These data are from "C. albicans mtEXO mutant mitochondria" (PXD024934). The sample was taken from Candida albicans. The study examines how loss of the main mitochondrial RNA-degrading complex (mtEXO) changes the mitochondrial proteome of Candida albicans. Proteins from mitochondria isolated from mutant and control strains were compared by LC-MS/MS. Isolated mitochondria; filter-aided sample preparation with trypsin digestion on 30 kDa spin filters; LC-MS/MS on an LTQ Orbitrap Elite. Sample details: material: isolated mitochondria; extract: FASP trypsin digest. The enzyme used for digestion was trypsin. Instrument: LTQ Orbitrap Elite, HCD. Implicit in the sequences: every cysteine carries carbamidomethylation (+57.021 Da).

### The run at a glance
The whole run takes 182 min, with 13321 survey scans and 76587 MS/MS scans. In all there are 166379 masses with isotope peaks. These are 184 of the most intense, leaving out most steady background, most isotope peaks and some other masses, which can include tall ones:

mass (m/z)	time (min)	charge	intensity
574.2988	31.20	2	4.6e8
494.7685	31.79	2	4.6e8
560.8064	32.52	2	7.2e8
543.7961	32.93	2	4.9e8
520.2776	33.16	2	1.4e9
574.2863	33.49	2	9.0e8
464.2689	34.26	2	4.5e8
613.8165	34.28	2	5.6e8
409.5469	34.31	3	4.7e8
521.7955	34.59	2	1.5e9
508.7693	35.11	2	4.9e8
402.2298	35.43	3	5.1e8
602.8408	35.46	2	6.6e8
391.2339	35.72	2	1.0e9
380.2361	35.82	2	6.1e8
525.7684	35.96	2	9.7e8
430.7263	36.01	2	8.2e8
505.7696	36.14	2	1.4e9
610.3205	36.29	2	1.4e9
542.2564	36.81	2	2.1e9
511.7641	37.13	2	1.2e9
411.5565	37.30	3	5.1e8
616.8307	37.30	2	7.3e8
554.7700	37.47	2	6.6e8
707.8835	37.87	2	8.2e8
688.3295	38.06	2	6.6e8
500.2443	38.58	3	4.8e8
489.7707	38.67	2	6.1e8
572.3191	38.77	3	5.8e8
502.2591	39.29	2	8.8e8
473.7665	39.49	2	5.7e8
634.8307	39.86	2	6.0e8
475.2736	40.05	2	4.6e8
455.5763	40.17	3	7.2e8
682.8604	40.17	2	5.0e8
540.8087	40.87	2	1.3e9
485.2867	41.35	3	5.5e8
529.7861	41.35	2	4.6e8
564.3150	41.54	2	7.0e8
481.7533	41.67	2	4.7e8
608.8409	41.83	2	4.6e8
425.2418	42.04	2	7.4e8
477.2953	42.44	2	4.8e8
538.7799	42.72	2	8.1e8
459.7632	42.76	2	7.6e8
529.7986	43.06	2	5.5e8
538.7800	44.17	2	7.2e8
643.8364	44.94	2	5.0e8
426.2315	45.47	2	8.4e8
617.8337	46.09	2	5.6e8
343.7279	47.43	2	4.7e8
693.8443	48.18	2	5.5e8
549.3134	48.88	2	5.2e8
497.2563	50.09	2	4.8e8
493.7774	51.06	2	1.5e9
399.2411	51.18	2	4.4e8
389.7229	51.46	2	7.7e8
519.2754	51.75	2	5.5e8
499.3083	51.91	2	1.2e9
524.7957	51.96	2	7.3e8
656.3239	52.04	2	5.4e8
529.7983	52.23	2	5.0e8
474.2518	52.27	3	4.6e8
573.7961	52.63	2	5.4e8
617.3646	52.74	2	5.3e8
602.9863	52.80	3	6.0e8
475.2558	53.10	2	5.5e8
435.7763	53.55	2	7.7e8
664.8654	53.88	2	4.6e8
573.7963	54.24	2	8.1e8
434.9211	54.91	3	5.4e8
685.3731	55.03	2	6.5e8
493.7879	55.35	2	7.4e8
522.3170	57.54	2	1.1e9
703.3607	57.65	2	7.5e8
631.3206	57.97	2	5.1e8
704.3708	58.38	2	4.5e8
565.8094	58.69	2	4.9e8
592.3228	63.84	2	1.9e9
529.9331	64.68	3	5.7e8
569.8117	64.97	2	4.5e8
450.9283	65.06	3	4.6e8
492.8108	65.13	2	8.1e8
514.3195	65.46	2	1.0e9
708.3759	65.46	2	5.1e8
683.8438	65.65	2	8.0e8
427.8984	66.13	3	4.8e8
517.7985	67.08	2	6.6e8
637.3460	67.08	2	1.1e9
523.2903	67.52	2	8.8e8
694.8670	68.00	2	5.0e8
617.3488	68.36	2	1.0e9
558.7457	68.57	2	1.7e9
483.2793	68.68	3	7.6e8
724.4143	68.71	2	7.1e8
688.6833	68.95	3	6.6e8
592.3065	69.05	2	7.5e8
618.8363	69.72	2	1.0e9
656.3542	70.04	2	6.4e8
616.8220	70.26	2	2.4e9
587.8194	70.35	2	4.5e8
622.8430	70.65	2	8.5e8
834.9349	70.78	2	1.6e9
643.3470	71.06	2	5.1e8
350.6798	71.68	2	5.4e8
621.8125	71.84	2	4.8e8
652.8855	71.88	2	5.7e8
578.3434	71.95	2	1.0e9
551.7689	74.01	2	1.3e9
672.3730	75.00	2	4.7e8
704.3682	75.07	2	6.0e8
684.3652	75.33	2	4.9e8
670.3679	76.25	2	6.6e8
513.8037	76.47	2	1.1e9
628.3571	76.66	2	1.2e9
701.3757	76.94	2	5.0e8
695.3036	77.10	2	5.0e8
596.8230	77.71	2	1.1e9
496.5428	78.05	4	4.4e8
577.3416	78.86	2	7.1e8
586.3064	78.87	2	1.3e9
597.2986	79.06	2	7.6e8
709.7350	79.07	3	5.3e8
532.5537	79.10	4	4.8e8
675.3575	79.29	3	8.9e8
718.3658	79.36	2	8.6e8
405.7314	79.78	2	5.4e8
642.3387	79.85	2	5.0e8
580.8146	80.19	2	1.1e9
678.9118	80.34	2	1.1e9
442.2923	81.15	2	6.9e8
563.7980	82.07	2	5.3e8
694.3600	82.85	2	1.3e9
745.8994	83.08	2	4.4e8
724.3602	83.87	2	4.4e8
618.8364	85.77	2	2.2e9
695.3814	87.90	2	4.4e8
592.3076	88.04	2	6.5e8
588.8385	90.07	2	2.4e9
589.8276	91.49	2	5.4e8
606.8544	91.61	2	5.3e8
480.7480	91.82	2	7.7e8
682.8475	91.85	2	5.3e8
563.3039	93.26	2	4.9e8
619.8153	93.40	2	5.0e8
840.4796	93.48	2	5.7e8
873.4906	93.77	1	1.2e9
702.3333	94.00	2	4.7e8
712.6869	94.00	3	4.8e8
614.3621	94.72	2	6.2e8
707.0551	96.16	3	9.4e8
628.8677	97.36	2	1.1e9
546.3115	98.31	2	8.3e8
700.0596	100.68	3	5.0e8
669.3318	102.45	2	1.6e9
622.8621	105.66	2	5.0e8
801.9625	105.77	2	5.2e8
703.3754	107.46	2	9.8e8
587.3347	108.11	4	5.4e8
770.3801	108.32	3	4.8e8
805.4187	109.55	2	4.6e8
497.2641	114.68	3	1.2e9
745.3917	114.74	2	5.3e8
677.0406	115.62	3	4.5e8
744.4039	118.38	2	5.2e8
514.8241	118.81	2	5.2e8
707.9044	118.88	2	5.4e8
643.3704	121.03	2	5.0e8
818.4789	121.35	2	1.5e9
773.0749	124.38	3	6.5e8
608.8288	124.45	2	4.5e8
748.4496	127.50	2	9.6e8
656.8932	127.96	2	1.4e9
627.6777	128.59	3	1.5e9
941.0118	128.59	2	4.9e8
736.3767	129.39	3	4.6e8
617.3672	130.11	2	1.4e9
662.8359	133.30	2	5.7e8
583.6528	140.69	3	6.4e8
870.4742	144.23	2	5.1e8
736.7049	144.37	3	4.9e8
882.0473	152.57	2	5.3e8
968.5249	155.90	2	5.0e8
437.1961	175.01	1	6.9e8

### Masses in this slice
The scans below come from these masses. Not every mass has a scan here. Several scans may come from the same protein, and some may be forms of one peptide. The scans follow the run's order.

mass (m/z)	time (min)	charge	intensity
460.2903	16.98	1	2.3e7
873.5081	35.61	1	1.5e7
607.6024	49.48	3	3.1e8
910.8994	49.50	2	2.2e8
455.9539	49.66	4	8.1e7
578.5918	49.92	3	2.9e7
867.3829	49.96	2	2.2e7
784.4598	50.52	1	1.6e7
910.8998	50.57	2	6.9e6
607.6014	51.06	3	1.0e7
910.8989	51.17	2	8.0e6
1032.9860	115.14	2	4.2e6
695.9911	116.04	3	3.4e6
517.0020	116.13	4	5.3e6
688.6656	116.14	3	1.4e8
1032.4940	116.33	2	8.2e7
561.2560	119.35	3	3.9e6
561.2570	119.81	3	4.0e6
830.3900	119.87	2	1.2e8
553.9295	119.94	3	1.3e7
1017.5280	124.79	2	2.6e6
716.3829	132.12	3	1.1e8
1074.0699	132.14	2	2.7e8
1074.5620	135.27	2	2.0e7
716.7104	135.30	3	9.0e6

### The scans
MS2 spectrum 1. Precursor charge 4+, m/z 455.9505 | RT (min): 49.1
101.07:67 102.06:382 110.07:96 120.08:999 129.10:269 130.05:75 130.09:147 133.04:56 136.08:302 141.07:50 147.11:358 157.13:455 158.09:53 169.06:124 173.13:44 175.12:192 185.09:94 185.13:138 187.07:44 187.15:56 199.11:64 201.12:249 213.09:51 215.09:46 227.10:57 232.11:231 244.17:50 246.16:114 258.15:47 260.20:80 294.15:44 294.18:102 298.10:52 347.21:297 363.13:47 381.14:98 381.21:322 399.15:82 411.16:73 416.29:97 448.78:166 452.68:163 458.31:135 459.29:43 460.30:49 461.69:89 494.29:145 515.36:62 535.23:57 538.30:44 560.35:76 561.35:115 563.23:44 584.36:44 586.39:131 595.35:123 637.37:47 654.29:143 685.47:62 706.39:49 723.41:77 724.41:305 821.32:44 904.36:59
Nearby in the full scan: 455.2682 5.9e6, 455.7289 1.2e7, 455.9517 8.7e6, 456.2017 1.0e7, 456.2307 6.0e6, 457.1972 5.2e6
Peak assignments:
m/z 102.06: E immonium
m/z 110.07: H immonium
m/z 120.08: F immonium
m/z 158.09: y1-NH3
m/z 175.12: y1
m/z 246.16: y2
m/z 347.21: y3
m/z 411.16: b7(2+)
m/z 452.68: b8-H2O(2+)
m/z 461.69: b8(2+)
m/z 535.23: b9(2+)
m/z 563.23: b5
m/z 821.32: b7
m/z 904.36: b8-H2O
Candidates, best first:
1. SSNHHEETFEEFTAR: 0.90
From: Cytochrome c oxidase subunit 6, mitochondrial (COX6, A0A1D8PH08)

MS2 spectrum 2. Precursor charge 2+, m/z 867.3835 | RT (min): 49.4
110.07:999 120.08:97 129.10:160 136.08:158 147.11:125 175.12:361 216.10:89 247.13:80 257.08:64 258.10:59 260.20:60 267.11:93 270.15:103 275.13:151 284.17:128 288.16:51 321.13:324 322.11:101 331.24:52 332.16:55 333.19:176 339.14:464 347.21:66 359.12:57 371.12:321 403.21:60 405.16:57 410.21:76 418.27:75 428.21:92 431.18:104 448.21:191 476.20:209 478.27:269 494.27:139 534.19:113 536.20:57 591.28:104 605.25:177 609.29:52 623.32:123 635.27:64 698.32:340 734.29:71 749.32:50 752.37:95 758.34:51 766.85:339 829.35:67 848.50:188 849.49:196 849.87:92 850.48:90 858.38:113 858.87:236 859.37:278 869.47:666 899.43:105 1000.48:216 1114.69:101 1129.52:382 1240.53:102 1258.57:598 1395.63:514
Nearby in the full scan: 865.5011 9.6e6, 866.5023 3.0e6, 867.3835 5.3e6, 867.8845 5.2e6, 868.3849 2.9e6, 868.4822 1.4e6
Against scan 1, the neutral mass is about 87.02 Da lighter. Recurring here: scan 1's y1 and y3. Shifted by that mass: scan 1's b5 to 476.20 (b4 here), b7 to 734.29 (b6 here).
Peak assignments:
m/z 110.07: H immonium
m/z 120.08: F immonium
m/z 175.12: y1
m/z 247.13: internal HH-CO
m/z 267.11: internal HE
m/z 275.13: internal HH
m/z 321.13: b3-H2O
m/z 339.14: b3
m/z 347.21: y3
m/z 448.21: a4
m/z 476.20: b4
m/z 494.27: y4
m/z 605.25: b5
m/z 623.32: y5
m/z 698.32: y11(2+)
m/z 734.29: b6
m/z 752.37: y6
m/z 758.34: y12-NH3(2+)
m/z 766.85: y12(2+)
m/z 858.38: prec-H2O(2+)
m/z 858.87: prec-NH3(2+)
m/z 859.37: prec-NH3(2+) iso1
m/z 899.43: y7
m/z 1000.48: y8
m/z 1129.52: y9
m/z 1258.57: y10
m/z 1395.63: y11
Candidates, best first:
1. SNHHEETFEEFTAR: 0.99
From: Cytochrome c oxidase subunit 6, mitochondrial (COX6, A0A1D8PH08)

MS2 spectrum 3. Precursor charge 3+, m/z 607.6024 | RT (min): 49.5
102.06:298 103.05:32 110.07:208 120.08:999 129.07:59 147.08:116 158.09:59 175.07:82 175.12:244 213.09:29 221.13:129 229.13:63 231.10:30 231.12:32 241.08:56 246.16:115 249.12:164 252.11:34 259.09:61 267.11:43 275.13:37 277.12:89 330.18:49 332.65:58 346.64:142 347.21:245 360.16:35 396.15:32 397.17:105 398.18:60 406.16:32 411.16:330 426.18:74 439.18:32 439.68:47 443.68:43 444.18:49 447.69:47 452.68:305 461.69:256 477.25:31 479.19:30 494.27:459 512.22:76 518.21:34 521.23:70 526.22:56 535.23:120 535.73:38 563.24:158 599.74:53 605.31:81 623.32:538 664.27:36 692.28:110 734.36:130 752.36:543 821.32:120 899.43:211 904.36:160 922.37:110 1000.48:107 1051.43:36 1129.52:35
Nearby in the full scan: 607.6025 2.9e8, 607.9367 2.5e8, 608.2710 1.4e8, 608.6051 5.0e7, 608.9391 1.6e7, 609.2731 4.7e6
The same neutral mass as scan 1, in a different charge state and at about the same time. The peaks in common include that scan's b5, b7, b7(2+), b8(2+), y1, y2 and y3.
Peak assignments:
m/z 102.06: E immonium
m/z 110.07: H immonium
m/z 120.08: F immonium
m/z 147.08: a2
m/z 158.09: y1-NH3
m/z 175.07: b2
m/z 175.12: y1
m/z 213.09: internal ET-H2O
m/z 221.13: internal TF-CO
m/z 229.13: y2-NH3
m/z 231.10: internal ET
m/z 241.08: internal EE-H2O
m/z 246.16: y2
m/z 249.12: internal TF
m/z 252.11: internal NH
m/z 259.09: internal EE
m/z 267.11: internal HE
m/z 275.13: internal HH
m/z 277.12: internal FE
m/z 330.18: y3-NH3
m/z 346.64: b6(2+)
m/z 347.21: y3
m/z 398.18: a4
m/z 406.16: internal FEE
m/z 411.16: b7(2+)
m/z 426.18: b4
m/z 452.68: b8-H2O(2+)
m/z 461.69: b8(2+)
m/z 477.25: y4-NH3
m/z 494.27: y4
m/z 518.21: internal NHHE
m/z 526.22: b9-H2O(2+)
m/z 563.24: b5
m/z 599.74: b10(2+)
m/z 605.31: y5-H2O
m/z 623.32: y5
m/z 692.28: b6
m/z 734.36: y6-H2O
m/z 752.36: y6
m/z 821.32: b7
m/z 899.43: y7
m/z 904.36: b8-H2O
m/z 922.37: b8
m/z 1000.48: y8
m/z 1051.43: b9-H2O
m/z 1129.52: y9
Candidates, best first:
1. SSNHHEETFEEFTAR: 0.99
From: Cytochrome c oxidase subunit 6, mitochondrial (COX6, A0A1D8PH08)

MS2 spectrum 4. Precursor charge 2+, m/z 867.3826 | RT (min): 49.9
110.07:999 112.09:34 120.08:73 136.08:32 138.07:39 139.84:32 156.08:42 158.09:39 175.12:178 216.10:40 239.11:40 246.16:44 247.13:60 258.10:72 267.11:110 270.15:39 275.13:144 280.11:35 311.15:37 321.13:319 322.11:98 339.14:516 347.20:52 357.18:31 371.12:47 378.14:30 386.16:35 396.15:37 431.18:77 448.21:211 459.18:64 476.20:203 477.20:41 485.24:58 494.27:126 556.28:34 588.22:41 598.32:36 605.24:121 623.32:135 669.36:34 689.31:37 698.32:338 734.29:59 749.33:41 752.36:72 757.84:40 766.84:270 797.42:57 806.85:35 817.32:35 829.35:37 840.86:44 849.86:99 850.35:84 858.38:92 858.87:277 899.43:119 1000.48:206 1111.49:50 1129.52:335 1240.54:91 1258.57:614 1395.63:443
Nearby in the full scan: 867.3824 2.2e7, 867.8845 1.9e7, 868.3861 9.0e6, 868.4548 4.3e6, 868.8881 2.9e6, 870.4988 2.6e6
Same precursor as scan 2. Shared peaks include scan 2's y6, y7, y8, y9, y10, y11, y11(2+) and y12(2+).
Peak assignments:
m/z 110.07: H immonium
m/z 112.09: R-NH3 immonium
m/z 120.08: F immonium
m/z 158.09: y1-NH3
m/z 175.12: y1
m/z 239.11: internal HE-CO
m/z 246.16: y2
m/z 247.13: internal HH-CO
m/z 267.11: internal HE
m/z 275.13: internal HH
m/z 311.15: a3
m/z 321.13: b3-H2O
m/z 339.14: b3
m/z 347.20: y3
m/z 396.15: internal HEE
m/z 448.21: a4
m/z 459.18: b4-NH3
m/z 476.20: b4
m/z 494.27: y4
m/z 588.22: b5-NH3
m/z 605.24: b5
m/z 623.32: y5
m/z 689.31: y11-H2O(2+)
m/z 698.32: y11(2+)
m/z 734.29: b6
m/z 752.36: y6
m/z 757.84: y12-H2O(2+)
m/z 766.84: y12(2+)
m/z 817.32: b7-H2O
m/z 858.38: prec-H2O(2+)
m/z 858.87: prec-NH3(2+)
m/z 899.43: y7
m/z 1000.48: y8
m/z 1129.52: y9
m/z 1258.57: y10
m/z 1395.63: y11
Candidates, best first:
1. SNHHEETFEEFTAR: 0.99
From: Cytochrome c oxidase subunit 6, mitochondrial (COX6, A0A1D8PH08)

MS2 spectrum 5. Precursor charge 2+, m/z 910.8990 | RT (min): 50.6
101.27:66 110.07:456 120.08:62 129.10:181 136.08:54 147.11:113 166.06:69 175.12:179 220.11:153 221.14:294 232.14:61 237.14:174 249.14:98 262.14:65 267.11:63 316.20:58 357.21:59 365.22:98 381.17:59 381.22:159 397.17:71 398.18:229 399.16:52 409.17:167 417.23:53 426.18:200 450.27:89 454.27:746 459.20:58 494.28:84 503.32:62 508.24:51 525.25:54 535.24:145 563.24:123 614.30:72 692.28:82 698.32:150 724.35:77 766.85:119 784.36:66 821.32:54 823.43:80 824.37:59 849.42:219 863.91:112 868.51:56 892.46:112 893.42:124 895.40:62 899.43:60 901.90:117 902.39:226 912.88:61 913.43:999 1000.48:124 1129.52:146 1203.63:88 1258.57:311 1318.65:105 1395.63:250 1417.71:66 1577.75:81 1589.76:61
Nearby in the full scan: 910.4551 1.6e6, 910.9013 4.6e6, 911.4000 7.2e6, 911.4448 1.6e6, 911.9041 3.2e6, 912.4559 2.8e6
Same neutral mass as scan 3, in a different charge state. The peaks in common include scan 3's b5, b6, b7, y1, y4, y7, y8 and y9.
Peak assignments:
m/z 110.07: H immonium
m/z 120.08: F immonium
m/z 175.12: y1
m/z 398.18: a4
m/z 426.18: b4
m/z 494.28: y4
m/z 535.24: a5
m/z 563.24: b5
m/z 692.28: b6
m/z 698.32: y11(2+)
m/z 766.85: y12(2+)
m/z 821.32: b7
m/z 899.43: y7
m/z 901.90: prec-H2O(2+)
m/z 902.39: prec-NH3(2+)
m/z 1000.48: y8
m/z 1129.52: y9
m/z 1258.57: y10
m/z 1395.63: y11
Candidates, best first:
1. SSNHHEETFEEFTAR: 0.99
From: Cytochrome c oxidase subunit 6, mitochondrial (COX6, A0A1D8PH08)

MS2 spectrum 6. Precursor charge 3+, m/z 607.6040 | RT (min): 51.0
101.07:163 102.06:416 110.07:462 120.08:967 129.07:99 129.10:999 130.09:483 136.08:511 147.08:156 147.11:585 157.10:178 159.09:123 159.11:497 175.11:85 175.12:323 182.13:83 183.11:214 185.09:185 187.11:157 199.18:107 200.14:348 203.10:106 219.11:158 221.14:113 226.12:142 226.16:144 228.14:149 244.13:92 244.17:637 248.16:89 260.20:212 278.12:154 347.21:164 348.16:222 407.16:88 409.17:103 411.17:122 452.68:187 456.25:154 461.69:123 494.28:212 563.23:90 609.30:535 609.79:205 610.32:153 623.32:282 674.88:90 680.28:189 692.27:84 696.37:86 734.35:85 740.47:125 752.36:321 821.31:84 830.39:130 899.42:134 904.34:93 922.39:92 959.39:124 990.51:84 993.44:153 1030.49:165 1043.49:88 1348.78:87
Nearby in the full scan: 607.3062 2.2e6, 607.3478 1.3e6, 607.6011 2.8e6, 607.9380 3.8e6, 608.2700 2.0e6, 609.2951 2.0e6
The same precursor as scan 3. Recurring here: that scan's b7(2+), b8(2+), y1, y3, y4, y5, y6 and y7.
Peak assignments:
m/z 102.06: E immonium
m/z 110.07: H immonium
m/z 120.08: F immonium
m/z 147.08: a2
m/z 175.12: y1
m/z 347.21: y3
m/z 411.17: b7(2+)
m/z 452.68: b8-H2O(2+)
m/z 461.69: b8(2+)
m/z 494.28: y4
m/z 563.23: b5
m/z 623.32: y5
m/z 692.27: b6
m/z 734.35: y6-H2O
m/z 752.36: y6
m/z 821.31: b7
m/z 899.42: y7
m/z 904.34: b8-H2O
Candidates, best first:
1. SSNHHEETFEEFTAR: 0.99
From: Cytochrome c oxidase subunit 6, mitochondrial (COX6, A0A1D8PH08)

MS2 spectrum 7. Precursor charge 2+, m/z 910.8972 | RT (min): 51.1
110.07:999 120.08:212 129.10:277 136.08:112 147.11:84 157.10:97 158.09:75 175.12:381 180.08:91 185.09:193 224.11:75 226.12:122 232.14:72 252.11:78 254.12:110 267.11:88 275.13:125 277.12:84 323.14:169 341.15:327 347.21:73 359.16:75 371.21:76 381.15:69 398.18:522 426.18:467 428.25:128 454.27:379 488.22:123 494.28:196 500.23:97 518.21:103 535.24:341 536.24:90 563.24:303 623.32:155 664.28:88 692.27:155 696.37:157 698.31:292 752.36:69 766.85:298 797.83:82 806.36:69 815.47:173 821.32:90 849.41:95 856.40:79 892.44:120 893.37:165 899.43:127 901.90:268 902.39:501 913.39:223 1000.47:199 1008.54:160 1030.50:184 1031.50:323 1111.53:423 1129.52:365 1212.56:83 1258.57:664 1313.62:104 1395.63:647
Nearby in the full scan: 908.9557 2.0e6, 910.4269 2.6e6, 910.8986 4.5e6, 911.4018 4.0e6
The same precursor as scan 5. Shared peaks include scan 5's y4, y7, y8, y9, y10, y11, y11(2+) and y12(2+).
Peak assignments:
m/z 110.07: H immonium
m/z 120.08: F immonium
m/z 158.09: y1-NH3
m/z 175.12: y1
m/z 224.11: internal NH-CO
m/z 252.11: internal NH
m/z 267.11: internal HE
m/z 275.13: internal HH
m/z 277.12: internal FE
m/z 347.21: y3
m/z 398.18: a4
m/z 426.18: b4
m/z 494.28: y4
m/z 518.21: internal NHHE
m/z 535.24: a5
m/z 563.24: b5
m/z 623.32: y5
m/z 698.31: y11(2+)
m/z 752.36: y6
m/z 766.85: y12(2+)
m/z 821.32: b7
m/z 899.43: y7
m/z 901.90: prec-H2O(2+)
m/z 902.39: prec-NH3(2+)
m/z 1000.47: y8
m/z 1129.52: y9
m/z 1258.57: y10
m/z 1395.63: y11
Candidates, best first:
1. SSNHHEETFEEFTAR: 0.99
From: Cytochrome c oxidase subunit 6, mitochondrial (COX6, A0A1D8PH08)

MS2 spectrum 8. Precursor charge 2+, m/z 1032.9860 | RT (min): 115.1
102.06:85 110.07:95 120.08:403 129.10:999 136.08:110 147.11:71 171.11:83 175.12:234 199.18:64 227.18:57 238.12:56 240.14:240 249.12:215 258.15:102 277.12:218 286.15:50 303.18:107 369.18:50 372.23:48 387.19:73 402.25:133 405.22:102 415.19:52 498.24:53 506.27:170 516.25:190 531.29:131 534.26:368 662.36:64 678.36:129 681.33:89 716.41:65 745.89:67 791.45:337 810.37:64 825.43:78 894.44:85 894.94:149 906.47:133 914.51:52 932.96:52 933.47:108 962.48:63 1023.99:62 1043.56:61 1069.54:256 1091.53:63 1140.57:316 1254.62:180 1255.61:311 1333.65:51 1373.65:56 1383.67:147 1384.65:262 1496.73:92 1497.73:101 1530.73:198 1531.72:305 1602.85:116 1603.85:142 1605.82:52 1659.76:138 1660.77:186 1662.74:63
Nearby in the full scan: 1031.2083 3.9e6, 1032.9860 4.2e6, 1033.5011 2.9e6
Peak assignments:
m/z 102.06: E immonium
m/z 120.08: F immonium
m/z 136.08: Y immonium
m/z 175.12: y1
m/z 240.14: internal EK-H2O
m/z 249.12: a2
m/z 258.15: internal EK
m/z 277.12: b2
m/z 286.15: y2-NH3
m/z 303.18: y2
m/z 369.18: internal EKE-H2O
m/z 387.19: internal EKE
m/z 402.25: y3
m/z 405.22: b3
m/z 516.25: b4-H2O
m/z 531.29: y4
m/z 534.26: b4
m/z 678.36: y5
m/z 681.33: b5
m/z 791.45: y6
m/z 810.37: b6
m/z 894.94: y14(2+)
m/z 906.47: y7
m/z 1023.99: prec-H2O(2+)
m/z 1069.54: y8
m/z 1140.57: y9
m/z 1255.61: y10
m/z 1384.65: y11
m/z 1531.72: y12
m/z 1660.77: y13
Candidates, best first:
1. FEKEFEN(deam)AYDLFEVQR: 0.70
2. FEKEFENAYDLFEVQR at M+1: 0.30
A deamidated peptide is hard to tell from a heavier isotope of the unmodified one.
From: Cytochrome c oxidase subunit 6, mitochondrial (COX6, A0A1D8PH08)

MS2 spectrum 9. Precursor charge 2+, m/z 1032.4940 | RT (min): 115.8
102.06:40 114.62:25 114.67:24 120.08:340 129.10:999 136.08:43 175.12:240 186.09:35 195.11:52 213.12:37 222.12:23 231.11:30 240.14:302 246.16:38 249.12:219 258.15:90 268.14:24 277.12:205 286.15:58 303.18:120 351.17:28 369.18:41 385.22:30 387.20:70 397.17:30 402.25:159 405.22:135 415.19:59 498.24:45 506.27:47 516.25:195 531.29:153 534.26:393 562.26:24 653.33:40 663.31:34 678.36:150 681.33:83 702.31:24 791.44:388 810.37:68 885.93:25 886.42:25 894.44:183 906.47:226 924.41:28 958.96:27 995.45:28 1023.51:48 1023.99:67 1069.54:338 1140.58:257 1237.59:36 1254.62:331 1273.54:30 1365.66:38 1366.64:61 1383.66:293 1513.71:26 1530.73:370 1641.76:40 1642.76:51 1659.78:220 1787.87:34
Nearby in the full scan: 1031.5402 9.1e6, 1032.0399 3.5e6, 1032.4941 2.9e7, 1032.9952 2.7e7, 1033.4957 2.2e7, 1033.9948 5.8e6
Peak assignments:
m/z 102.06: E immonium
m/z 120.08: F immonium
m/z 136.08: Y immonium
m/z 175.12: y1
m/z 240.14: internal EK-H2O
m/z 249.12: a2
m/z 258.15: internal EK
m/z 277.12: b2
m/z 286.15: y2-NH3
m/z 303.18: y2
m/z 385.22: y3-NH3
m/z 402.25: y3
m/z 405.22: b3
m/z 506.27: a4
m/z 516.25: b4-H2O
m/z 531.29: y4
m/z 534.26: b4
m/z 653.33: a5
m/z 678.36: y5
m/z 681.33: b5
m/z 791.44: y6
m/z 810.37: b6
m/z 885.93: y14-NH3(2+)
m/z 894.44: y14(2+)
m/z 906.47: y7
m/z 924.41: b7
m/z 958.96: y15(2+)
m/z 995.45: b8
m/z 1023.99: prec-NH3(2+)
m/z 1069.54: y8
m/z 1140.58: y9
m/z 1237.59: y10-NH3
m/z 1254.62: y10
m/z 1273.54: b10
m/z 1365.66: y11-H2O
m/z 1366.64: y11-NH3
m/z 1383.66: y11
m/z 1513.71: y12-NH3
m/z 1530.73: y12
m/z 1641.76: y13-H2O
m/z 1642.76: y13-H2O iso1
m/z 1659.78: y13
m/z 1787.87: y14
Candidates, best first:
1. FEKEFENAYDLFEVQR: 0.99
From: Cytochrome c oxidase subunit 6, mitochondrial (COX6, A0A1D8PH08)

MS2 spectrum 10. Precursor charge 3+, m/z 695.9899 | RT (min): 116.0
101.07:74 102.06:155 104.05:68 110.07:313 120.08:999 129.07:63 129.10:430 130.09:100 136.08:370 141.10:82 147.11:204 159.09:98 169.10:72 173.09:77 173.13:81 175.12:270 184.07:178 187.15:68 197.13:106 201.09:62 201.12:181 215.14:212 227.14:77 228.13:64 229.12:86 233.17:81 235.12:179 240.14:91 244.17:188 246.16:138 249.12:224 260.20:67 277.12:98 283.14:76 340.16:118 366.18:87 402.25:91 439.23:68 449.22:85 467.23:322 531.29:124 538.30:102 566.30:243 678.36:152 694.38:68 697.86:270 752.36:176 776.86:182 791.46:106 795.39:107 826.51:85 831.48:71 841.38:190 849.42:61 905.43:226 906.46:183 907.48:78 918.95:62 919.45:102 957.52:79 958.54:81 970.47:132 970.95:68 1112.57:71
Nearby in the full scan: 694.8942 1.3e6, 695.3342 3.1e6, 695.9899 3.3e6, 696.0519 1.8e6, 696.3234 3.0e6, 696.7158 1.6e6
Relative to scan 9, the neutral mass is about 21.97 Da heavier. The peaks in common include that scan's b2, y1, y3, y4 and y5. Moved by the same mass, divided by the ion's charge: scan 9's y14(2+) to 905.43.
Peak assignments:
m/z 101.07: Q immonium
m/z 102.06: E immonium
m/z 120.08: F immonium
m/z 136.08: Y immonium
m/z 175.12: y1
m/z 249.12: a2
m/z 277.12: b2
m/z 402.25: y3
m/z 531.29: y4
m/z 678.36: y5
m/z 776.86: y12(2+)
m/z 841.38: y13(2+)
m/z 905.43: y14(2+)
Candidates, best first:
1. FEKEFENAYDLFEVQR and a sodium ion in place of a proton (+21.982 Da), position not fixed by the fragments: 0.90
From: Cytochrome c oxidase subunit 6, mitochondrial (COX6, A0A1D8PH08)

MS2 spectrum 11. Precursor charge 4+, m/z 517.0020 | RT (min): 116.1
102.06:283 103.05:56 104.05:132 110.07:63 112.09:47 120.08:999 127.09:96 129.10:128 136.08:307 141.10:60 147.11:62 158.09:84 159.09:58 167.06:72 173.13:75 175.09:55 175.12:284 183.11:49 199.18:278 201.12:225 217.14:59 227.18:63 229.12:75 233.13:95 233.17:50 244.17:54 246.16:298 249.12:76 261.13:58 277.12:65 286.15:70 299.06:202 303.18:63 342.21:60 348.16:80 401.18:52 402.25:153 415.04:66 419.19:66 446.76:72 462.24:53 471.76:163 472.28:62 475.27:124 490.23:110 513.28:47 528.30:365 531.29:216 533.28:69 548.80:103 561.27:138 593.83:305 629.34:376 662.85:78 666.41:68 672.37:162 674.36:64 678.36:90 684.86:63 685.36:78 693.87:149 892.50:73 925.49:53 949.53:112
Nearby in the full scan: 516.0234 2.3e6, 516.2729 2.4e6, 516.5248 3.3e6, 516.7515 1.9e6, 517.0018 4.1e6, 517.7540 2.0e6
Peak assignments:
m/z 102.06: E immonium
m/z 112.09: R-NH3 immonium
m/z 120.08: F immonium
m/z 136.08: Y immonium
m/z 158.09: y1-NH3
m/z 175.12: y1
m/z 249.12: a2
m/z 277.12: b2
m/z 286.15: y2-NH3
m/z 303.18: y2
m/z 402.25: y3
m/z 513.28: y4-H2O
m/z 531.29: y4
m/z 678.36: y5
Candidates, best first:
1. FEKEFENAYDLFEVQR at M+1: 0.90
From: Cytochrome c oxidase subunit 6, mitochondrial (COX6, A0A1D8PH08)

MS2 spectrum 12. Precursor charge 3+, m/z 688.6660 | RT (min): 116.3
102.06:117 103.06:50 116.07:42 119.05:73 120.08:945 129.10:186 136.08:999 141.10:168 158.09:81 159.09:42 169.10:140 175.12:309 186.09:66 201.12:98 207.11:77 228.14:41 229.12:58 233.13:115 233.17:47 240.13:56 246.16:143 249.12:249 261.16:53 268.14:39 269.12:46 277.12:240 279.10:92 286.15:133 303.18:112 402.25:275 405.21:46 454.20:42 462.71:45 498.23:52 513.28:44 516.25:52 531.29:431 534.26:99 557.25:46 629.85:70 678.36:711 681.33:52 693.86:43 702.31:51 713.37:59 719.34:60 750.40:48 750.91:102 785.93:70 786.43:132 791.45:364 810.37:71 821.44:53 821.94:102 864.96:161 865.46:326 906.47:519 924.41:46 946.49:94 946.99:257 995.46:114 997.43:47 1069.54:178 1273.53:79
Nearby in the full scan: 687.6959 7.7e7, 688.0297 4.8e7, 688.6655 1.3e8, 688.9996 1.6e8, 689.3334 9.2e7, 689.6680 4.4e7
Same neutral mass as scan 9, at another charge. The peaks in common include scan 9's y1, y2, y3, y4, y5, y6, y7 and y8.
Peak assignments:
m/z 102.06: E immonium
m/z 120.08: F immonium
m/z 136.08: Y immonium
m/z 158.09: y1-NH3
m/z 175.12: y1
m/z 186.09: internal NA
m/z 201.12: internal DL-CO
m/z 228.14: internal VQ
m/z 229.12: internal DL
m/z 233.17: internal LF-CO
m/z 249.12: a2
m/z 261.16: internal LF
m/z 277.12: b2
m/z 279.10: internal YD
m/z 286.15: y2-NH3
m/z 303.18: y2
m/z 402.25: y3
m/z 405.21: b3
m/z 454.20: b7-NH3(2+)
m/z 462.71: b7(2+)
m/z 498.23: b8(2+)
m/z 513.28: y4-H2O
m/z 516.25: b4-H2O
m/z 531.29: y4
m/z 534.26: b4
m/z 678.36: y5
m/z 681.33: b5
m/z 791.45: y6
m/z 810.37: b6
m/z 906.47: y7
m/z 924.41: b7
m/z 995.46: b8
m/z 1069.54: y8
m/z 1273.53: b10
Candidates, best first:
1. FEKEFENAYDLFEVQR: 0.99
From: Cytochrome c oxidase subunit 6, mitochondrial (COX6, A0A1D8PH08)

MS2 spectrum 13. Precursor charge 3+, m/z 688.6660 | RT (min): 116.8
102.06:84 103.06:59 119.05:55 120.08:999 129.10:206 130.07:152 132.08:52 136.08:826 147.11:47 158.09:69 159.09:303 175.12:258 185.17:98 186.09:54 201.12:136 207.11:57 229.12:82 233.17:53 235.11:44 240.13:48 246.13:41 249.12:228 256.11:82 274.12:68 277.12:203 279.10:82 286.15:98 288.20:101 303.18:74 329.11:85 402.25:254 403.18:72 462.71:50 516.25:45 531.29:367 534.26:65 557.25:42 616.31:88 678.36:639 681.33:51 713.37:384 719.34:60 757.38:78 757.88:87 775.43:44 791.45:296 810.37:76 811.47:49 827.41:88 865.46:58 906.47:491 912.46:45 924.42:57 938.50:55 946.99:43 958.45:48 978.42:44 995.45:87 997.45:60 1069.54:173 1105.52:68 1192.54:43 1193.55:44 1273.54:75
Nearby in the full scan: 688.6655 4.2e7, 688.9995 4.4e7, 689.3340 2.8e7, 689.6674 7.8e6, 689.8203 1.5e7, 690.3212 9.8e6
Same precursor as scan 12. Shared peaks include that scan's y1, y2, y3, y4, y5, y6, y7 and y8.
Peak assignments:
m/z 102.06: E immonium
m/z 120.08: F immonium
m/z 136.08: Y immonium
m/z 158.09: y1-NH3
m/z 175.12: y1
m/z 186.09: internal NA
m/z 201.12: internal DL-CO
m/z 207.11: internal AY-CO
m/z 229.12: internal DL
m/z 235.11: internal AY
m/z 249.12: a2
m/z 277.12: b2
m/z 279.10: internal YD
m/z 286.15: y2-NH3
m/z 303.18: y2
m/z 402.25: y3
m/z 462.71: b7(2+)
m/z 516.25: b4-H2O
m/z 531.29: y4
m/z 534.26: b4
m/z 678.36: y5
m/z 681.33: b5
m/z 791.45: y6
m/z 810.37: b6
m/z 906.47: y7
m/z 924.42: b7
m/z 978.42: b8-NH3
m/z 995.45: b8
m/z 1069.54: y8
m/z 1273.54: b10
Candidates, best first:
1. FEKEFENAYDLFEVQR: 0.99
From: Cytochrome c oxidase subunit 6, mitochondrial (COX6, A0A1D8PH08)

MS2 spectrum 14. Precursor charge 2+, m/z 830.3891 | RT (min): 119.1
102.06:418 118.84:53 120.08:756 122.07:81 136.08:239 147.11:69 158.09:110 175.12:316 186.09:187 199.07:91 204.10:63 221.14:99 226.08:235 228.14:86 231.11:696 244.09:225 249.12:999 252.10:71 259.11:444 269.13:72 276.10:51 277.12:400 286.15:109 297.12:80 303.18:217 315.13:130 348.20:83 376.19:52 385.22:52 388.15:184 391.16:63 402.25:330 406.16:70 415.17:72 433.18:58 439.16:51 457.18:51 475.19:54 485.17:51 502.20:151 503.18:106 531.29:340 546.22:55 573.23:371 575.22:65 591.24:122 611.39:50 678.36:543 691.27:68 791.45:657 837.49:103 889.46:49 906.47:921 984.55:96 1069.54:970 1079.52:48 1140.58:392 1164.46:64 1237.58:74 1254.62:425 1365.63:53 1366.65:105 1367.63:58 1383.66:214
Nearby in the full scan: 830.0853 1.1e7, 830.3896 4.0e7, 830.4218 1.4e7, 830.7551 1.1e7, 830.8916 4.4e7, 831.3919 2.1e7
Compared with scan 9, this peptide measures about 404.21 Da lighter. The peaks in common include scan 9's y4, y5, y6, y7, y8, y9, y10 and y11. Shifted by that mass: that scan's b5 to 277.12 (b2 here), b6 to 406.16 (b3 here), b8 to 591.24 (b5 here).
Peak assignments:
m/z 102.06: a1
m/z 120.08: F immonium
m/z 136.08: Y immonium
m/z 158.09: y1-NH3
m/z 175.12: y1
m/z 186.09: internal NA
m/z 226.08: internal EN-H2O
m/z 228.14: internal VQ
m/z 244.09: internal EN
m/z 249.12: a2
m/z 259.11: b2-H2O
m/z 277.12: b2
m/z 286.15: y2-NH3
m/z 297.12: internal ENA-H2O
m/z 303.18: y2
m/z 315.13: internal ENA
m/z 376.19: internal DLF
m/z 385.22: y3-NH3
m/z 388.15: b3-H2O
m/z 402.25: y3
m/z 406.16: b3
m/z 502.20: b4-H2O
m/z 503.18: b4-NH3
m/z 531.29: y4
m/z 573.23: b5-H2O
m/z 591.24: b5
m/z 678.36: y5
m/z 791.45: y6
m/z 889.46: y7-NH3
m/z 906.47: y7
m/z 1069.54: y8
m/z 1140.58: y9
m/z 1237.58: y10-NH3
m/z 1254.62: y10
m/z 1366.65: y11-NH3
m/z 1383.66: y11
Candidates, best first:
1. EFENAYDLFEVQR: 0.99
From: Cytochrome c oxidase subunit 6, mitochondrial (COX6, A0A1D8PH08)

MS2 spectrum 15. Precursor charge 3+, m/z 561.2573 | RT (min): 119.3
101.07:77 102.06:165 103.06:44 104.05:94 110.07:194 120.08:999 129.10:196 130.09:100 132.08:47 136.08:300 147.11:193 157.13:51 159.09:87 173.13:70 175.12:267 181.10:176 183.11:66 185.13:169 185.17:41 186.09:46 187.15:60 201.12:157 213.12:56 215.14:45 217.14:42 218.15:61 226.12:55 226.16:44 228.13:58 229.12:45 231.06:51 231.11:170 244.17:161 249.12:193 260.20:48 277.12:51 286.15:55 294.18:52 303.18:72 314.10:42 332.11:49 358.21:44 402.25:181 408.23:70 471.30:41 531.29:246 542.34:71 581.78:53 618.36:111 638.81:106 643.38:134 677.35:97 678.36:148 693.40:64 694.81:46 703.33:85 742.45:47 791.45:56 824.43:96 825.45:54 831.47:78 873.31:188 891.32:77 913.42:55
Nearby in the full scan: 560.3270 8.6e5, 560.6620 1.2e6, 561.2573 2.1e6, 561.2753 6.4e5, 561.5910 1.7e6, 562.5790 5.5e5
Relative to scan 14, the neutral mass is about 21.99 Da heavier. Recurring here: scan 14's b2, y1, y2, y3, y4, y5 and y6.
Peak assignments:
m/z 101.07: Q immonium
m/z 102.06: a1
m/z 120.08: F immonium
m/z 136.08: Y immonium
m/z 175.12: y1
m/z 201.12: internal EV-CO
m/z 228.13: internal VQ
m/z 229.12: internal EV
m/z 249.12: a2
m/z 277.12: b2
m/z 286.15: y2-NH3
m/z 303.18: y2
m/z 402.25: y3
m/z 531.29: y4
m/z 581.78: y9(2+)
m/z 638.81: y10(2+)
m/z 678.36: y5
m/z 694.81: y11-NH3(2+)
m/z 703.33: y11(2+)
m/z 791.45: y6
m/z 873.31: b7-H2O
m/z 891.32: b7
Candidates, best first:
1. EFENAYDLFEVQR with a sodium ion in place of a proton (+21.982 Da) (unlocalised): 0.90
From: Cytochrome c oxidase subunit 6, mitochondrial (COX6, A0A1D8PH08)

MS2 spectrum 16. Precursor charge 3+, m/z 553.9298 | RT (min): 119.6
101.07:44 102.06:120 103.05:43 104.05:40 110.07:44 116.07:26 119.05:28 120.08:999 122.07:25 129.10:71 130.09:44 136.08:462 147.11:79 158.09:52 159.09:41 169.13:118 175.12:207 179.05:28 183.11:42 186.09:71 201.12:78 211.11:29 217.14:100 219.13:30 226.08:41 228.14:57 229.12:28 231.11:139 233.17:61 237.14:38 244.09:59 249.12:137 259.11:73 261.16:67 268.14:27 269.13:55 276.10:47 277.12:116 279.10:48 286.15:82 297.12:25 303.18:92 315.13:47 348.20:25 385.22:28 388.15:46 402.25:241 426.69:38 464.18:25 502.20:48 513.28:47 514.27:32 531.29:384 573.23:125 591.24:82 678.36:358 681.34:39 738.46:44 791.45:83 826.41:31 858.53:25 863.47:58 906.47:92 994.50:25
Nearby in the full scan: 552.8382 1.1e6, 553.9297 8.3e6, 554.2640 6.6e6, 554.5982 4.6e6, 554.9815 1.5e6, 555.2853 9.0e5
The same neutral mass as scan 14, at another charge. Shared peaks include that scan's b5, y1, y2, y3, y4, y5, y6 and y7.
Peak assignments:
m/z 101.07: Q immonium
m/z 102.06: a1
m/z 120.08: F immonium
m/z 136.08: Y immonium
m/z 158.09: y1-NH3
m/z 175.12: y1
m/z 186.09: internal NA
m/z 201.12: internal DL-CO
m/z 226.08: internal EN-H2O
m/z 228.14: internal VQ
m/z 229.12: internal DL
m/z 233.17: internal LF-CO
m/z 244.09: internal EN
m/z 249.12: a2
m/z 259.11: b2-H2O
m/z 261.16: internal LF
m/z 277.12: b2
m/z 279.10: internal YD
m/z 286.15: y2-NH3
m/z 297.12: internal ENA-H2O
m/z 303.18: y2
m/z 315.13: internal ENA
m/z 385.22: y3-NH3
m/z 388.15: b3-H2O
m/z 402.25: y3
m/z 464.18: internal NAYD
m/z 502.20: b4-H2O
m/z 513.28: y4-H2O
m/z 531.29: y4
m/z 573.23: b5-H2O
m/z 591.24: b5
m/z 678.36: y5
m/z 791.45: y6
m/z 906.47: y7
Candidates, best first:
1. EFENAYDLFEVQR: 0.99
From: Cytochrome c oxidase subunit 6, mitochondrial (COX6, A0A1D8PH08)

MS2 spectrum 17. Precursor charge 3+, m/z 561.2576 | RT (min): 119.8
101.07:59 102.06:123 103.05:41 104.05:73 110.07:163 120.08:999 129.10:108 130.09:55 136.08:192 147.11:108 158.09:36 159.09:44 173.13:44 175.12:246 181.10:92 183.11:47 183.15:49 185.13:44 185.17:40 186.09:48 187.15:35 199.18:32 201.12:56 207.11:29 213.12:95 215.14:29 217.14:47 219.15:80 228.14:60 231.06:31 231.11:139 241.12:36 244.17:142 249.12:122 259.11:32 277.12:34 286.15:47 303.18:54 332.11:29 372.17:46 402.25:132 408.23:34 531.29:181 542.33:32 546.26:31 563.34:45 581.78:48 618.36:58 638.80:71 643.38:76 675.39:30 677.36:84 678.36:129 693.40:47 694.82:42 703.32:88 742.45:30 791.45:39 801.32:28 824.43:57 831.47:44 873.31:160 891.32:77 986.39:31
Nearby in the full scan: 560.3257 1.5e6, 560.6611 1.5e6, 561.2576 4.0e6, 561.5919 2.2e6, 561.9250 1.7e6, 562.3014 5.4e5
Same precursor as scan 15. Shared peaks include that scan's y2, y3, y4, y5, y6, y9(2+), y10(2+) and y11(2+).
Peak assignments:
m/z 101.07: Q immonium
m/z 102.06: a1
m/z 120.08: F immonium
m/z 136.08: Y immonium
m/z 158.09: y1-NH3
m/z 175.12: y1
m/z 228.14: internal VQ
m/z 249.12: a2
m/z 259.11: b2-H2O
m/z 277.12: b2
m/z 286.15: y2-NH3
m/z 303.18: y2
m/z 402.25: y3
m/z 531.29: y4
m/z 546.26: y8(2+)
m/z 581.78: y9(2+)
m/z 638.80: y10(2+)
m/z 678.36: y5
m/z 694.82: y11-NH3(2+)
m/z 703.32: y11(2+)
m/z 791.45: y6
m/z 873.31: b7-H2O
m/z 891.32: b7
m/z 986.39: b8-H2O
Candidates, best first:
1. EFENAYDLFEVQR, carrying a sodium ion in place of a proton (+21.982 Da) at an undetermined site: 0.90
From: Cytochrome c oxidase subunit 6, mitochondrial (COX6, A0A1D8PH08)

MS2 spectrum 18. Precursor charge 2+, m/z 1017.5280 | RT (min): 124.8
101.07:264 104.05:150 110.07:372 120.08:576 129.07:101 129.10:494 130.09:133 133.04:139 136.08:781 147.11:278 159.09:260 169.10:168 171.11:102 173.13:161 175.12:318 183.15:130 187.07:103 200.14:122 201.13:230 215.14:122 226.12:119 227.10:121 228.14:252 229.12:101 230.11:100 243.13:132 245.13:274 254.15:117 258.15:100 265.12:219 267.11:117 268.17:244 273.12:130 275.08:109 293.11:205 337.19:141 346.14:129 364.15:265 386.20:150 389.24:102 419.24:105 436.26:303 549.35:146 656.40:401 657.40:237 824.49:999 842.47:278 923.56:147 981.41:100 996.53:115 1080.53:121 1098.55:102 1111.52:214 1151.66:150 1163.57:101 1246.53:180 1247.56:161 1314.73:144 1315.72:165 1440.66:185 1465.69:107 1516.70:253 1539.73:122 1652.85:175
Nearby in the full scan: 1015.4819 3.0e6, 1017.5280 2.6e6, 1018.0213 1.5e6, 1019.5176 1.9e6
Peak assignments:
m/z 120.08: F immonium
m/z 129.10: y1-H2O
m/z 130.09: y1-NH3
m/z 133.04: C(cam) immonium
m/z 136.08: Y immonium
m/z 147.11: y1
m/z 200.14: a2
m/z 228.14: b2
m/z 258.15: y2-H2O
m/z 268.17: internal VPA
m/z 337.19: internal PAPA
m/z 389.24: y3
m/z 436.26: internal PAPAV
m/z 656.40: y6
m/z 824.49: y8
m/z 923.56: y9
m/z 1151.66: y11
m/z 1314.73: y12
Candidates, best first:
1. LNNCFAYDLVPAPAVIEK: 0.90
From: Cytochrome c oxidase subunit 6, mitochondrial (COX6, A0A1D8PH08)

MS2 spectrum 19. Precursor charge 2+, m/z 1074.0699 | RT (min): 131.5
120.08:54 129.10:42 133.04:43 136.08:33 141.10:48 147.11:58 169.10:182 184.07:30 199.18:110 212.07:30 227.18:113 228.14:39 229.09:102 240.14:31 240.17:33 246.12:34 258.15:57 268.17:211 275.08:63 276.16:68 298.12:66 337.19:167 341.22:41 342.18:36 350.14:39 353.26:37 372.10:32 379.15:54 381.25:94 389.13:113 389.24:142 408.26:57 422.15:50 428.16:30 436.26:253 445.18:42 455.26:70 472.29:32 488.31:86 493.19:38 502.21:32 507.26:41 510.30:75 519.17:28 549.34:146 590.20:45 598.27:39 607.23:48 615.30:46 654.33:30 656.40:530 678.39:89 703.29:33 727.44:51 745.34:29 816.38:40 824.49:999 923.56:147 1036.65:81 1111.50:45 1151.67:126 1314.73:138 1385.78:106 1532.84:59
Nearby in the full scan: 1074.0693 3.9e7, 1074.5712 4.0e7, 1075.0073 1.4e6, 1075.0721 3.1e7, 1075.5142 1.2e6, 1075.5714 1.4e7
Against scan 18, this peptide measures about 113.08 Da heavier. The peaks in common include that scan's y1, y3, y6, y8, y9, y11 and y12. Shifted by that mass: that scan's b2 to 341.22 (b3 here).
Peak assignments:
m/z 120.08: F immonium
m/z 129.10: y1-H2O
m/z 133.04: C(cam) immonium
m/z 136.08: Y immonium
m/z 141.10: internal PA-CO
m/z 147.11: y1
m/z 169.10: internal PA
m/z 199.18: a2
m/z 227.18: b2
m/z 228.14: internal LN
m/z 229.09: internal NN
m/z 240.14: internal APA
m/z 258.15: y2-H2O
m/z 268.17: internal VPA
m/z 275.08: internal NC
m/z 276.16: y2
m/z 337.19: internal PAPA
m/z 341.22: b3
m/z 342.18: internal LNN
m/z 350.14: internal AYD
m/z 379.15: internal CFA
m/z 381.25: internal LVPA
m/z 389.13: internal NNC
m/z 389.24: y3
m/z 422.15: internal NCF
m/z 436.26: internal PAPAV
m/z 455.26: b4
m/z 488.31: y4
m/z 493.19: internal NCFA
m/z 502.21: internal LNNC
m/z 510.30: internal PAVIE
m/z 549.34: internal PAPAVI
m/z 598.27: b5-NH3
m/z 656.40: y6
m/z 727.44: y7
m/z 745.34: b6-NH3
m/z 816.38: b7-NH3
m/z 824.49: y8
m/z 923.56: y9
m/z 1036.65: y10
m/z 1111.50: b9
m/z 1151.67: y11
m/z 1314.73: y12
m/z 1385.78: y13
m/z 1532.84: y14
Candidates, best first:
1. ILNNCFAYDLVPAPAVIEK: 0.99
From: Cytochrome c oxidase subunit 6, mitochondrial (COX6, A0A1D8PH08)

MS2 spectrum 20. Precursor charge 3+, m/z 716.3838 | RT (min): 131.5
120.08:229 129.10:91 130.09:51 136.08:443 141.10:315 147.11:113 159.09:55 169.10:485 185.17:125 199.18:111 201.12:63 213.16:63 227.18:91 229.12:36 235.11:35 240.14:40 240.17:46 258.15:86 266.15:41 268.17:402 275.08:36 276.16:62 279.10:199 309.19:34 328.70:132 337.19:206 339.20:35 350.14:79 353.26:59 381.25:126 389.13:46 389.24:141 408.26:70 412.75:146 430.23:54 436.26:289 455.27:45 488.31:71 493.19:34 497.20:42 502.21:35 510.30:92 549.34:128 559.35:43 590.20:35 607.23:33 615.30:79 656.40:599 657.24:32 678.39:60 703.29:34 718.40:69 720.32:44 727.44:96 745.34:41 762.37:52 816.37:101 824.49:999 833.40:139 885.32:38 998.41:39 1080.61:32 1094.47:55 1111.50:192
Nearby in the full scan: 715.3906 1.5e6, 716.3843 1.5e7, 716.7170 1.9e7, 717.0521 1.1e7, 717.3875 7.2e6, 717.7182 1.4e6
Same neutral mass as scan 19, in a different charge state and at about the same time. The peaks in common include that scan's b9, y1, y2, y3, y4, y6, y7 and y8.
Peak assignments:
m/z 120.08: F immonium
m/z 129.10: y1-H2O
m/z 130.09: y1-NH3
m/z 136.08: Y immonium
m/z 141.10: internal PA-CO
m/z 147.11: y1
m/z 169.10: internal PA
m/z 185.17: internal LV-CO
m/z 199.18: a2
m/z 201.12: internal DL-CO
m/z 213.16: internal LV
m/z 227.18: b2
m/z 229.12: internal DL
m/z 235.11: internal AY
m/z 240.14: internal APA
m/z 258.15: y2-H2O
m/z 266.15: internal PAP
m/z 268.17: internal VPA
m/z 275.08: internal NC
m/z 276.16: y2
m/z 279.10: internal YD
m/z 328.70: y6(2+)
m/z 337.19: internal PAPA
m/z 339.20: internal APAV
m/z 350.14: internal AYD
m/z 381.25: internal LVPA
m/z 389.13: internal NNC
m/z 389.24: y3
m/z 412.75: y8(2+)
m/z 436.26: internal PAPAV
m/z 455.27: b4
m/z 488.31: y4
m/z 493.19: internal NCFA
m/z 497.20: internal FAYD
m/z 502.21: internal LNNC
m/z 510.30: internal PAVIE
m/z 549.34: internal PAPAVI
m/z 559.35: y5
m/z 615.30: b5
m/z 656.40: y6
m/z 727.44: y7
m/z 745.34: b6-NH3
m/z 762.37: b6
m/z 816.37: b7-NH3
m/z 824.49: y8
m/z 833.40: b7
m/z 1094.47: b9-NH3
m/z 1111.50: b9
Candidates, best first:
1. ILNNCFAYDLVPAPAVIEK: 0.99
From: Cytochrome c oxidase subunit 6, mitochondrial (COX6, A0A1D8PH08)

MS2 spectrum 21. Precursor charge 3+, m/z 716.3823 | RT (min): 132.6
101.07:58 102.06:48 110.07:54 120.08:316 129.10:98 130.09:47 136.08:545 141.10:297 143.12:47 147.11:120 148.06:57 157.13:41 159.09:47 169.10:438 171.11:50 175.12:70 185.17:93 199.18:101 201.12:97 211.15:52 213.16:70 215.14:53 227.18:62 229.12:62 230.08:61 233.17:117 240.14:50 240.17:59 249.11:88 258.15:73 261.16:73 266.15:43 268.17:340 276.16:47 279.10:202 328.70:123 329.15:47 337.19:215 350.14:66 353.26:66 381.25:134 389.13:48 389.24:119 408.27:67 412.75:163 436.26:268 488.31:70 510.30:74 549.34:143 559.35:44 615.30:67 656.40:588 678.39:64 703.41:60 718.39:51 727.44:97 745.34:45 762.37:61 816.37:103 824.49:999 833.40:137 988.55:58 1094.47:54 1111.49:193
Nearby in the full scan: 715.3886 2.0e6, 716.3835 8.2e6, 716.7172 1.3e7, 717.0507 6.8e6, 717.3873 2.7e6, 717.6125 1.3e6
The same neutral mass as scan 19, at another charge. Shared peaks include scan 19's b9, y1, y2, y3, y4, y6, y7 and y8.
Peak assignments:
m/z 102.06: E immonium
m/z 120.08: F immonium
m/z 129.10: y1-H2O
m/z 130.09: y1-NH3
m/z 136.08: Y immonium
m/z 141.10: internal PA-CO
m/z 143.12: internal AV-CO
m/z 147.11: y1
m/z 169.10: internal PA
m/z 171.11: internal AV
m/z 185.17: internal LV-CO
m/z 199.18: a2
m/z 201.12: internal DL-CO
m/z 213.16: internal LV
m/z 227.18: b2
m/z 229.12: internal DL
m/z 240.14: internal APA
m/z 258.15: y2-H2O
m/z 266.15: internal PAP
m/z 268.17: internal VPA
m/z 276.16: y2
m/z 279.10: internal YD
m/z 328.70: y6(2+)
m/z 337.19: internal PAPA
m/z 350.14: internal AYD
m/z 381.25: internal LVPA
m/z 389.13: internal NNC
m/z 389.24: y3
m/z 412.75: y8(2+)
m/z 436.26: internal PAPAV
m/z 488.31: y4
m/z 510.30: internal PAVIE
m/z 549.34: internal PAPAVI
m/z 559.35: y5
m/z 615.30: b5
m/z 656.40: y6
m/z 727.44: y7
m/z 745.34: b6-NH3
m/z 762.37: b6
m/z 816.37: b7-NH3
m/z 824.49: y8
m/z 833.40: b7
m/z 1094.47: b9-NH3
m/z 1111.49: b9
Candidates, best first:
1. ILNNCFAYDLVPAPAVIEK: 0.99
From: Cytochrome c oxidase subunit 6, mitochondrial (COX6, A0A1D8PH08)

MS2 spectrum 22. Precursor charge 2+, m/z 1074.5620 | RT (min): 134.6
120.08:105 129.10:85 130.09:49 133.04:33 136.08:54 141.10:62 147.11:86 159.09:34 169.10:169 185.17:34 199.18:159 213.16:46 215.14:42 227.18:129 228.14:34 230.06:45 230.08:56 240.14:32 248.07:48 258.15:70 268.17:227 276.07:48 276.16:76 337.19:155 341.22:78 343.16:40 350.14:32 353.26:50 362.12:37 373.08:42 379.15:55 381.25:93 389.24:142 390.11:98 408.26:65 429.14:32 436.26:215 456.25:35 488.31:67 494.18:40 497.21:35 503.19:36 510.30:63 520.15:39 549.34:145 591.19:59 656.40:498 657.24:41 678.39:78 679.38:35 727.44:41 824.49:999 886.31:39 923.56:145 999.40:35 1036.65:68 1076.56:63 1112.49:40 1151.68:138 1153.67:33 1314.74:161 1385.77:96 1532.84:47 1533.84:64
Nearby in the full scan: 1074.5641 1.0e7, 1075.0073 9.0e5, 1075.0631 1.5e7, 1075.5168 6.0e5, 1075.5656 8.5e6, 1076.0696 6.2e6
Against scan 20, the neutral mass is about 0.98 Da heavier. Recurring here: scan 20's b2, y1, y2, y3, y4, y6, y7 and y8. Shifted by that mass: scan 20's b4 to 456.25, b9 to 1112.49.
Peak assignments:
m/z 120.08: F immonium
m/z 129.10: y1-H2O
m/z 130.09: y1-NH3
m/z 133.04: C(cam) immonium
m/z 136.08: Y immonium
m/z 141.10: internal PA-CO
m/z 147.11: y1
m/z 169.10: internal PA
m/z 185.17: internal LV-CO
m/z 199.18: a2
m/z 213.16: internal LV
m/z 227.18: b2
m/z 228.14: internal LN
m/z 230.08: internal NN(deam)
m/z 240.14: internal APA
m/z 248.07: internal N(deam)C-CO
m/z 258.15: y2-H2O
m/z 268.17: internal VPA
m/z 276.07: internal N(deam)C
m/z 276.16: y2
m/z 337.19: internal PAPA
m/z 341.22: b3
m/z 343.16: internal LNN(deam)
m/z 350.14: internal AYD
m/z 379.15: internal CFA
m/z 381.25: internal LVPA
m/z 389.24: y3
m/z 390.11: internal NN(deam)C
m/z 436.26: internal PAPAV
m/z 456.25: b4
m/z 488.31: y4
m/z 494.18: internal N(deam)CFA
m/z 497.21: internal FAYD
m/z 503.19: internal LNN(deam)C
m/z 510.30: internal PAVIE
m/z 549.34: internal PAPAVI
m/z 656.40: y6
m/z 727.44: y7
m/z 824.49: y8
m/z 923.56: y9
m/z 1036.65: y10
m/z 1112.49: b9
m/z 1151.68: y11
m/z 1314.74: y12
m/z 1385.77: y13
m/z 1532.84: y14
m/z 1533.84: y14 iso1
Candidates, best first:
1. ILNN(deam)CFAYDLVPAPAVIEK: 0.95
From: Cytochrome c oxidase subunit 6, mitochondrial (COX6, A0A1D8PH08)

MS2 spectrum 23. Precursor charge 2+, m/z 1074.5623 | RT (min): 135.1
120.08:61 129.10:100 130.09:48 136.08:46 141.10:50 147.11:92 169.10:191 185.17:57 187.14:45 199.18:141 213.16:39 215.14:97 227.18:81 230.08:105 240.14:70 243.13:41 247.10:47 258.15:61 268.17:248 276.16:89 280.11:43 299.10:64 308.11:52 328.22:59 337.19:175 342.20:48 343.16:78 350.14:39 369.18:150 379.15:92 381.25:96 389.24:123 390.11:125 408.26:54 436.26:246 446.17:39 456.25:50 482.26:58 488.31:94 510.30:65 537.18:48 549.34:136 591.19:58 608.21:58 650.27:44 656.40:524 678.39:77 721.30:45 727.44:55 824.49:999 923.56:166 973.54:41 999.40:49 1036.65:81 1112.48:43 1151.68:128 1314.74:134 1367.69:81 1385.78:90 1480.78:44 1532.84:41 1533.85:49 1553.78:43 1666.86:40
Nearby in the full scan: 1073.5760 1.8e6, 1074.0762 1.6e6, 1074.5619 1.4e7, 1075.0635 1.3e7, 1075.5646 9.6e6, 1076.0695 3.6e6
Same precursor as scan 22. A modification may sit on another residue here, which would move the fragments between the two sites. The peaks in common include that scan's y7, y8, y9, y10, y11, y12, y13 and y14.
Peak assignments:
m/z 120.08: F immonium
m/z 129.10: y1-H2O
m/z 130.09: y1-NH3
m/z 136.08: Y immonium
m/z 141.10: internal PA-CO
m/z 147.11: y1
m/z 169.10: internal PA
m/z 185.17: internal LV-CO
m/z 199.18: a2
m/z 213.16: internal LV
m/z 215.14: internal IE-CO
m/z 227.18: b2
m/z 230.08: internal N(deam)N
m/z 240.14: internal APA
m/z 243.13: internal IE
m/z 258.15: y2-H2O
m/z 268.17: internal VPA
m/z 276.16: y2
m/z 280.11: internal CF-CO
m/z 308.11: internal CF
m/z 337.19: internal PAPA
m/z 342.20: b3
m/z 343.16: internal LN(deam)N
m/z 350.14: internal AYD
m/z 379.15: internal CFA
m/z 381.25: internal LVPA
m/z 389.24: y3
m/z 390.11: internal N(deam)NC
m/z 436.26: internal PAPAV
m/z 456.25: b4
m/z 488.31: y4
m/z 510.30: internal PAVIE
m/z 537.18: internal N(deam)NCF
m/z 549.34: internal PAPAVI
m/z 656.40: y6
m/z 727.44: y7
m/z 824.49: y8
m/z 923.56: y9
m/z 1036.65: y10
m/z 1112.48: b9
m/z 1151.68: y11
m/z 1314.74: y12
m/z 1385.78: y13
m/z 1532.84: y14
Candidates, best first:
1. ILN(deam)NCFAYDLVPAPAVIEK: 0.90
2. ILNN(deam)CFAYDLVPAPAVIEK: 0.05
The site of the modification is ambiguous.
From: Cytochrome c oxidase subunit 6, mitochondrial (COX6, A0A1D8PH08)

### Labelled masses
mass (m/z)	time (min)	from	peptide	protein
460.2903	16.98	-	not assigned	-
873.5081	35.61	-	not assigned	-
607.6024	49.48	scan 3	SSNHHEETFEEFTAR	COX6
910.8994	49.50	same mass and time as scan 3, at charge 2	SSNHHEETFEEFTAR	COX6
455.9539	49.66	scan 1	SSNHHEETFEEFTAR	COX6
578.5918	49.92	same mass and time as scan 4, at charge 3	SNHHEETFEEFTAR	COX6
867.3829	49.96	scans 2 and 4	SNHHEETFEEFTAR	COX6
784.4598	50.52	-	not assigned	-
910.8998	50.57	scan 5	SSNHHEETFEEFTAR	COX6
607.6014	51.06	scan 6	SSNHHEETFEEFTAR	COX6
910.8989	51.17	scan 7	SSNHHEETFEEFTAR	COX6
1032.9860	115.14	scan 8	FEKEFEN(deam)AYDLFEVQR (uncertain)	COX6
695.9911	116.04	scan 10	FEKEFENAYDLFEVQR plus a sodium ion in place of a proton (+21.982 Da), site not determined	COX6
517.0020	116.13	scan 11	FEKEFENAYDLFEVQR at M+1	COX6
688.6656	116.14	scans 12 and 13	FEKEFENAYDLFEVQR	COX6
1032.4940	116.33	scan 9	FEKEFENAYDLFEVQR	COX6
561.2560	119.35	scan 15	EFENAYDLFEVQR + a sodium ion in place of a proton (+21.982 Da) (site open)	COX6
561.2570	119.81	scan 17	EFENAYDLFEVQR, carrying a sodium ion in place of a proton (+21.982 Da) at an undetermined site	COX6
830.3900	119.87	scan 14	EFENAYDLFEVQR	COX6
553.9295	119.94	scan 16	EFENAYDLFEVQR	COX6
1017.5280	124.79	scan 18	LNNCFAYDLVPAPAVIEK	COX6
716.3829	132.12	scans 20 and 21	ILNNCFAYDLVPAPAVIEK	COX6
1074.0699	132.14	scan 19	ILNNCFAYDLVPAPAVIEK	COX6
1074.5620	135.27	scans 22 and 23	ILNN(deam)CFAYDLVPAPAVIEK	COX6
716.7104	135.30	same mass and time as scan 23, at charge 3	ILN(deam)NCFAYDLVPAPAVIEK (site uncertain)	COX6

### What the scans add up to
- Scans 1, 2, 3, 4, 5, 6, 7, 8, 9, 10, 11, 12, 13, 14, 15, 16, 17, 18, 19, 20, 21, 22 and 23: 6 peptides of Cytochrome c oxidase subunit 6, mitochondrial (COX6, A0A1D8PH08). These scans cover residues 42-91 of its 150 residues.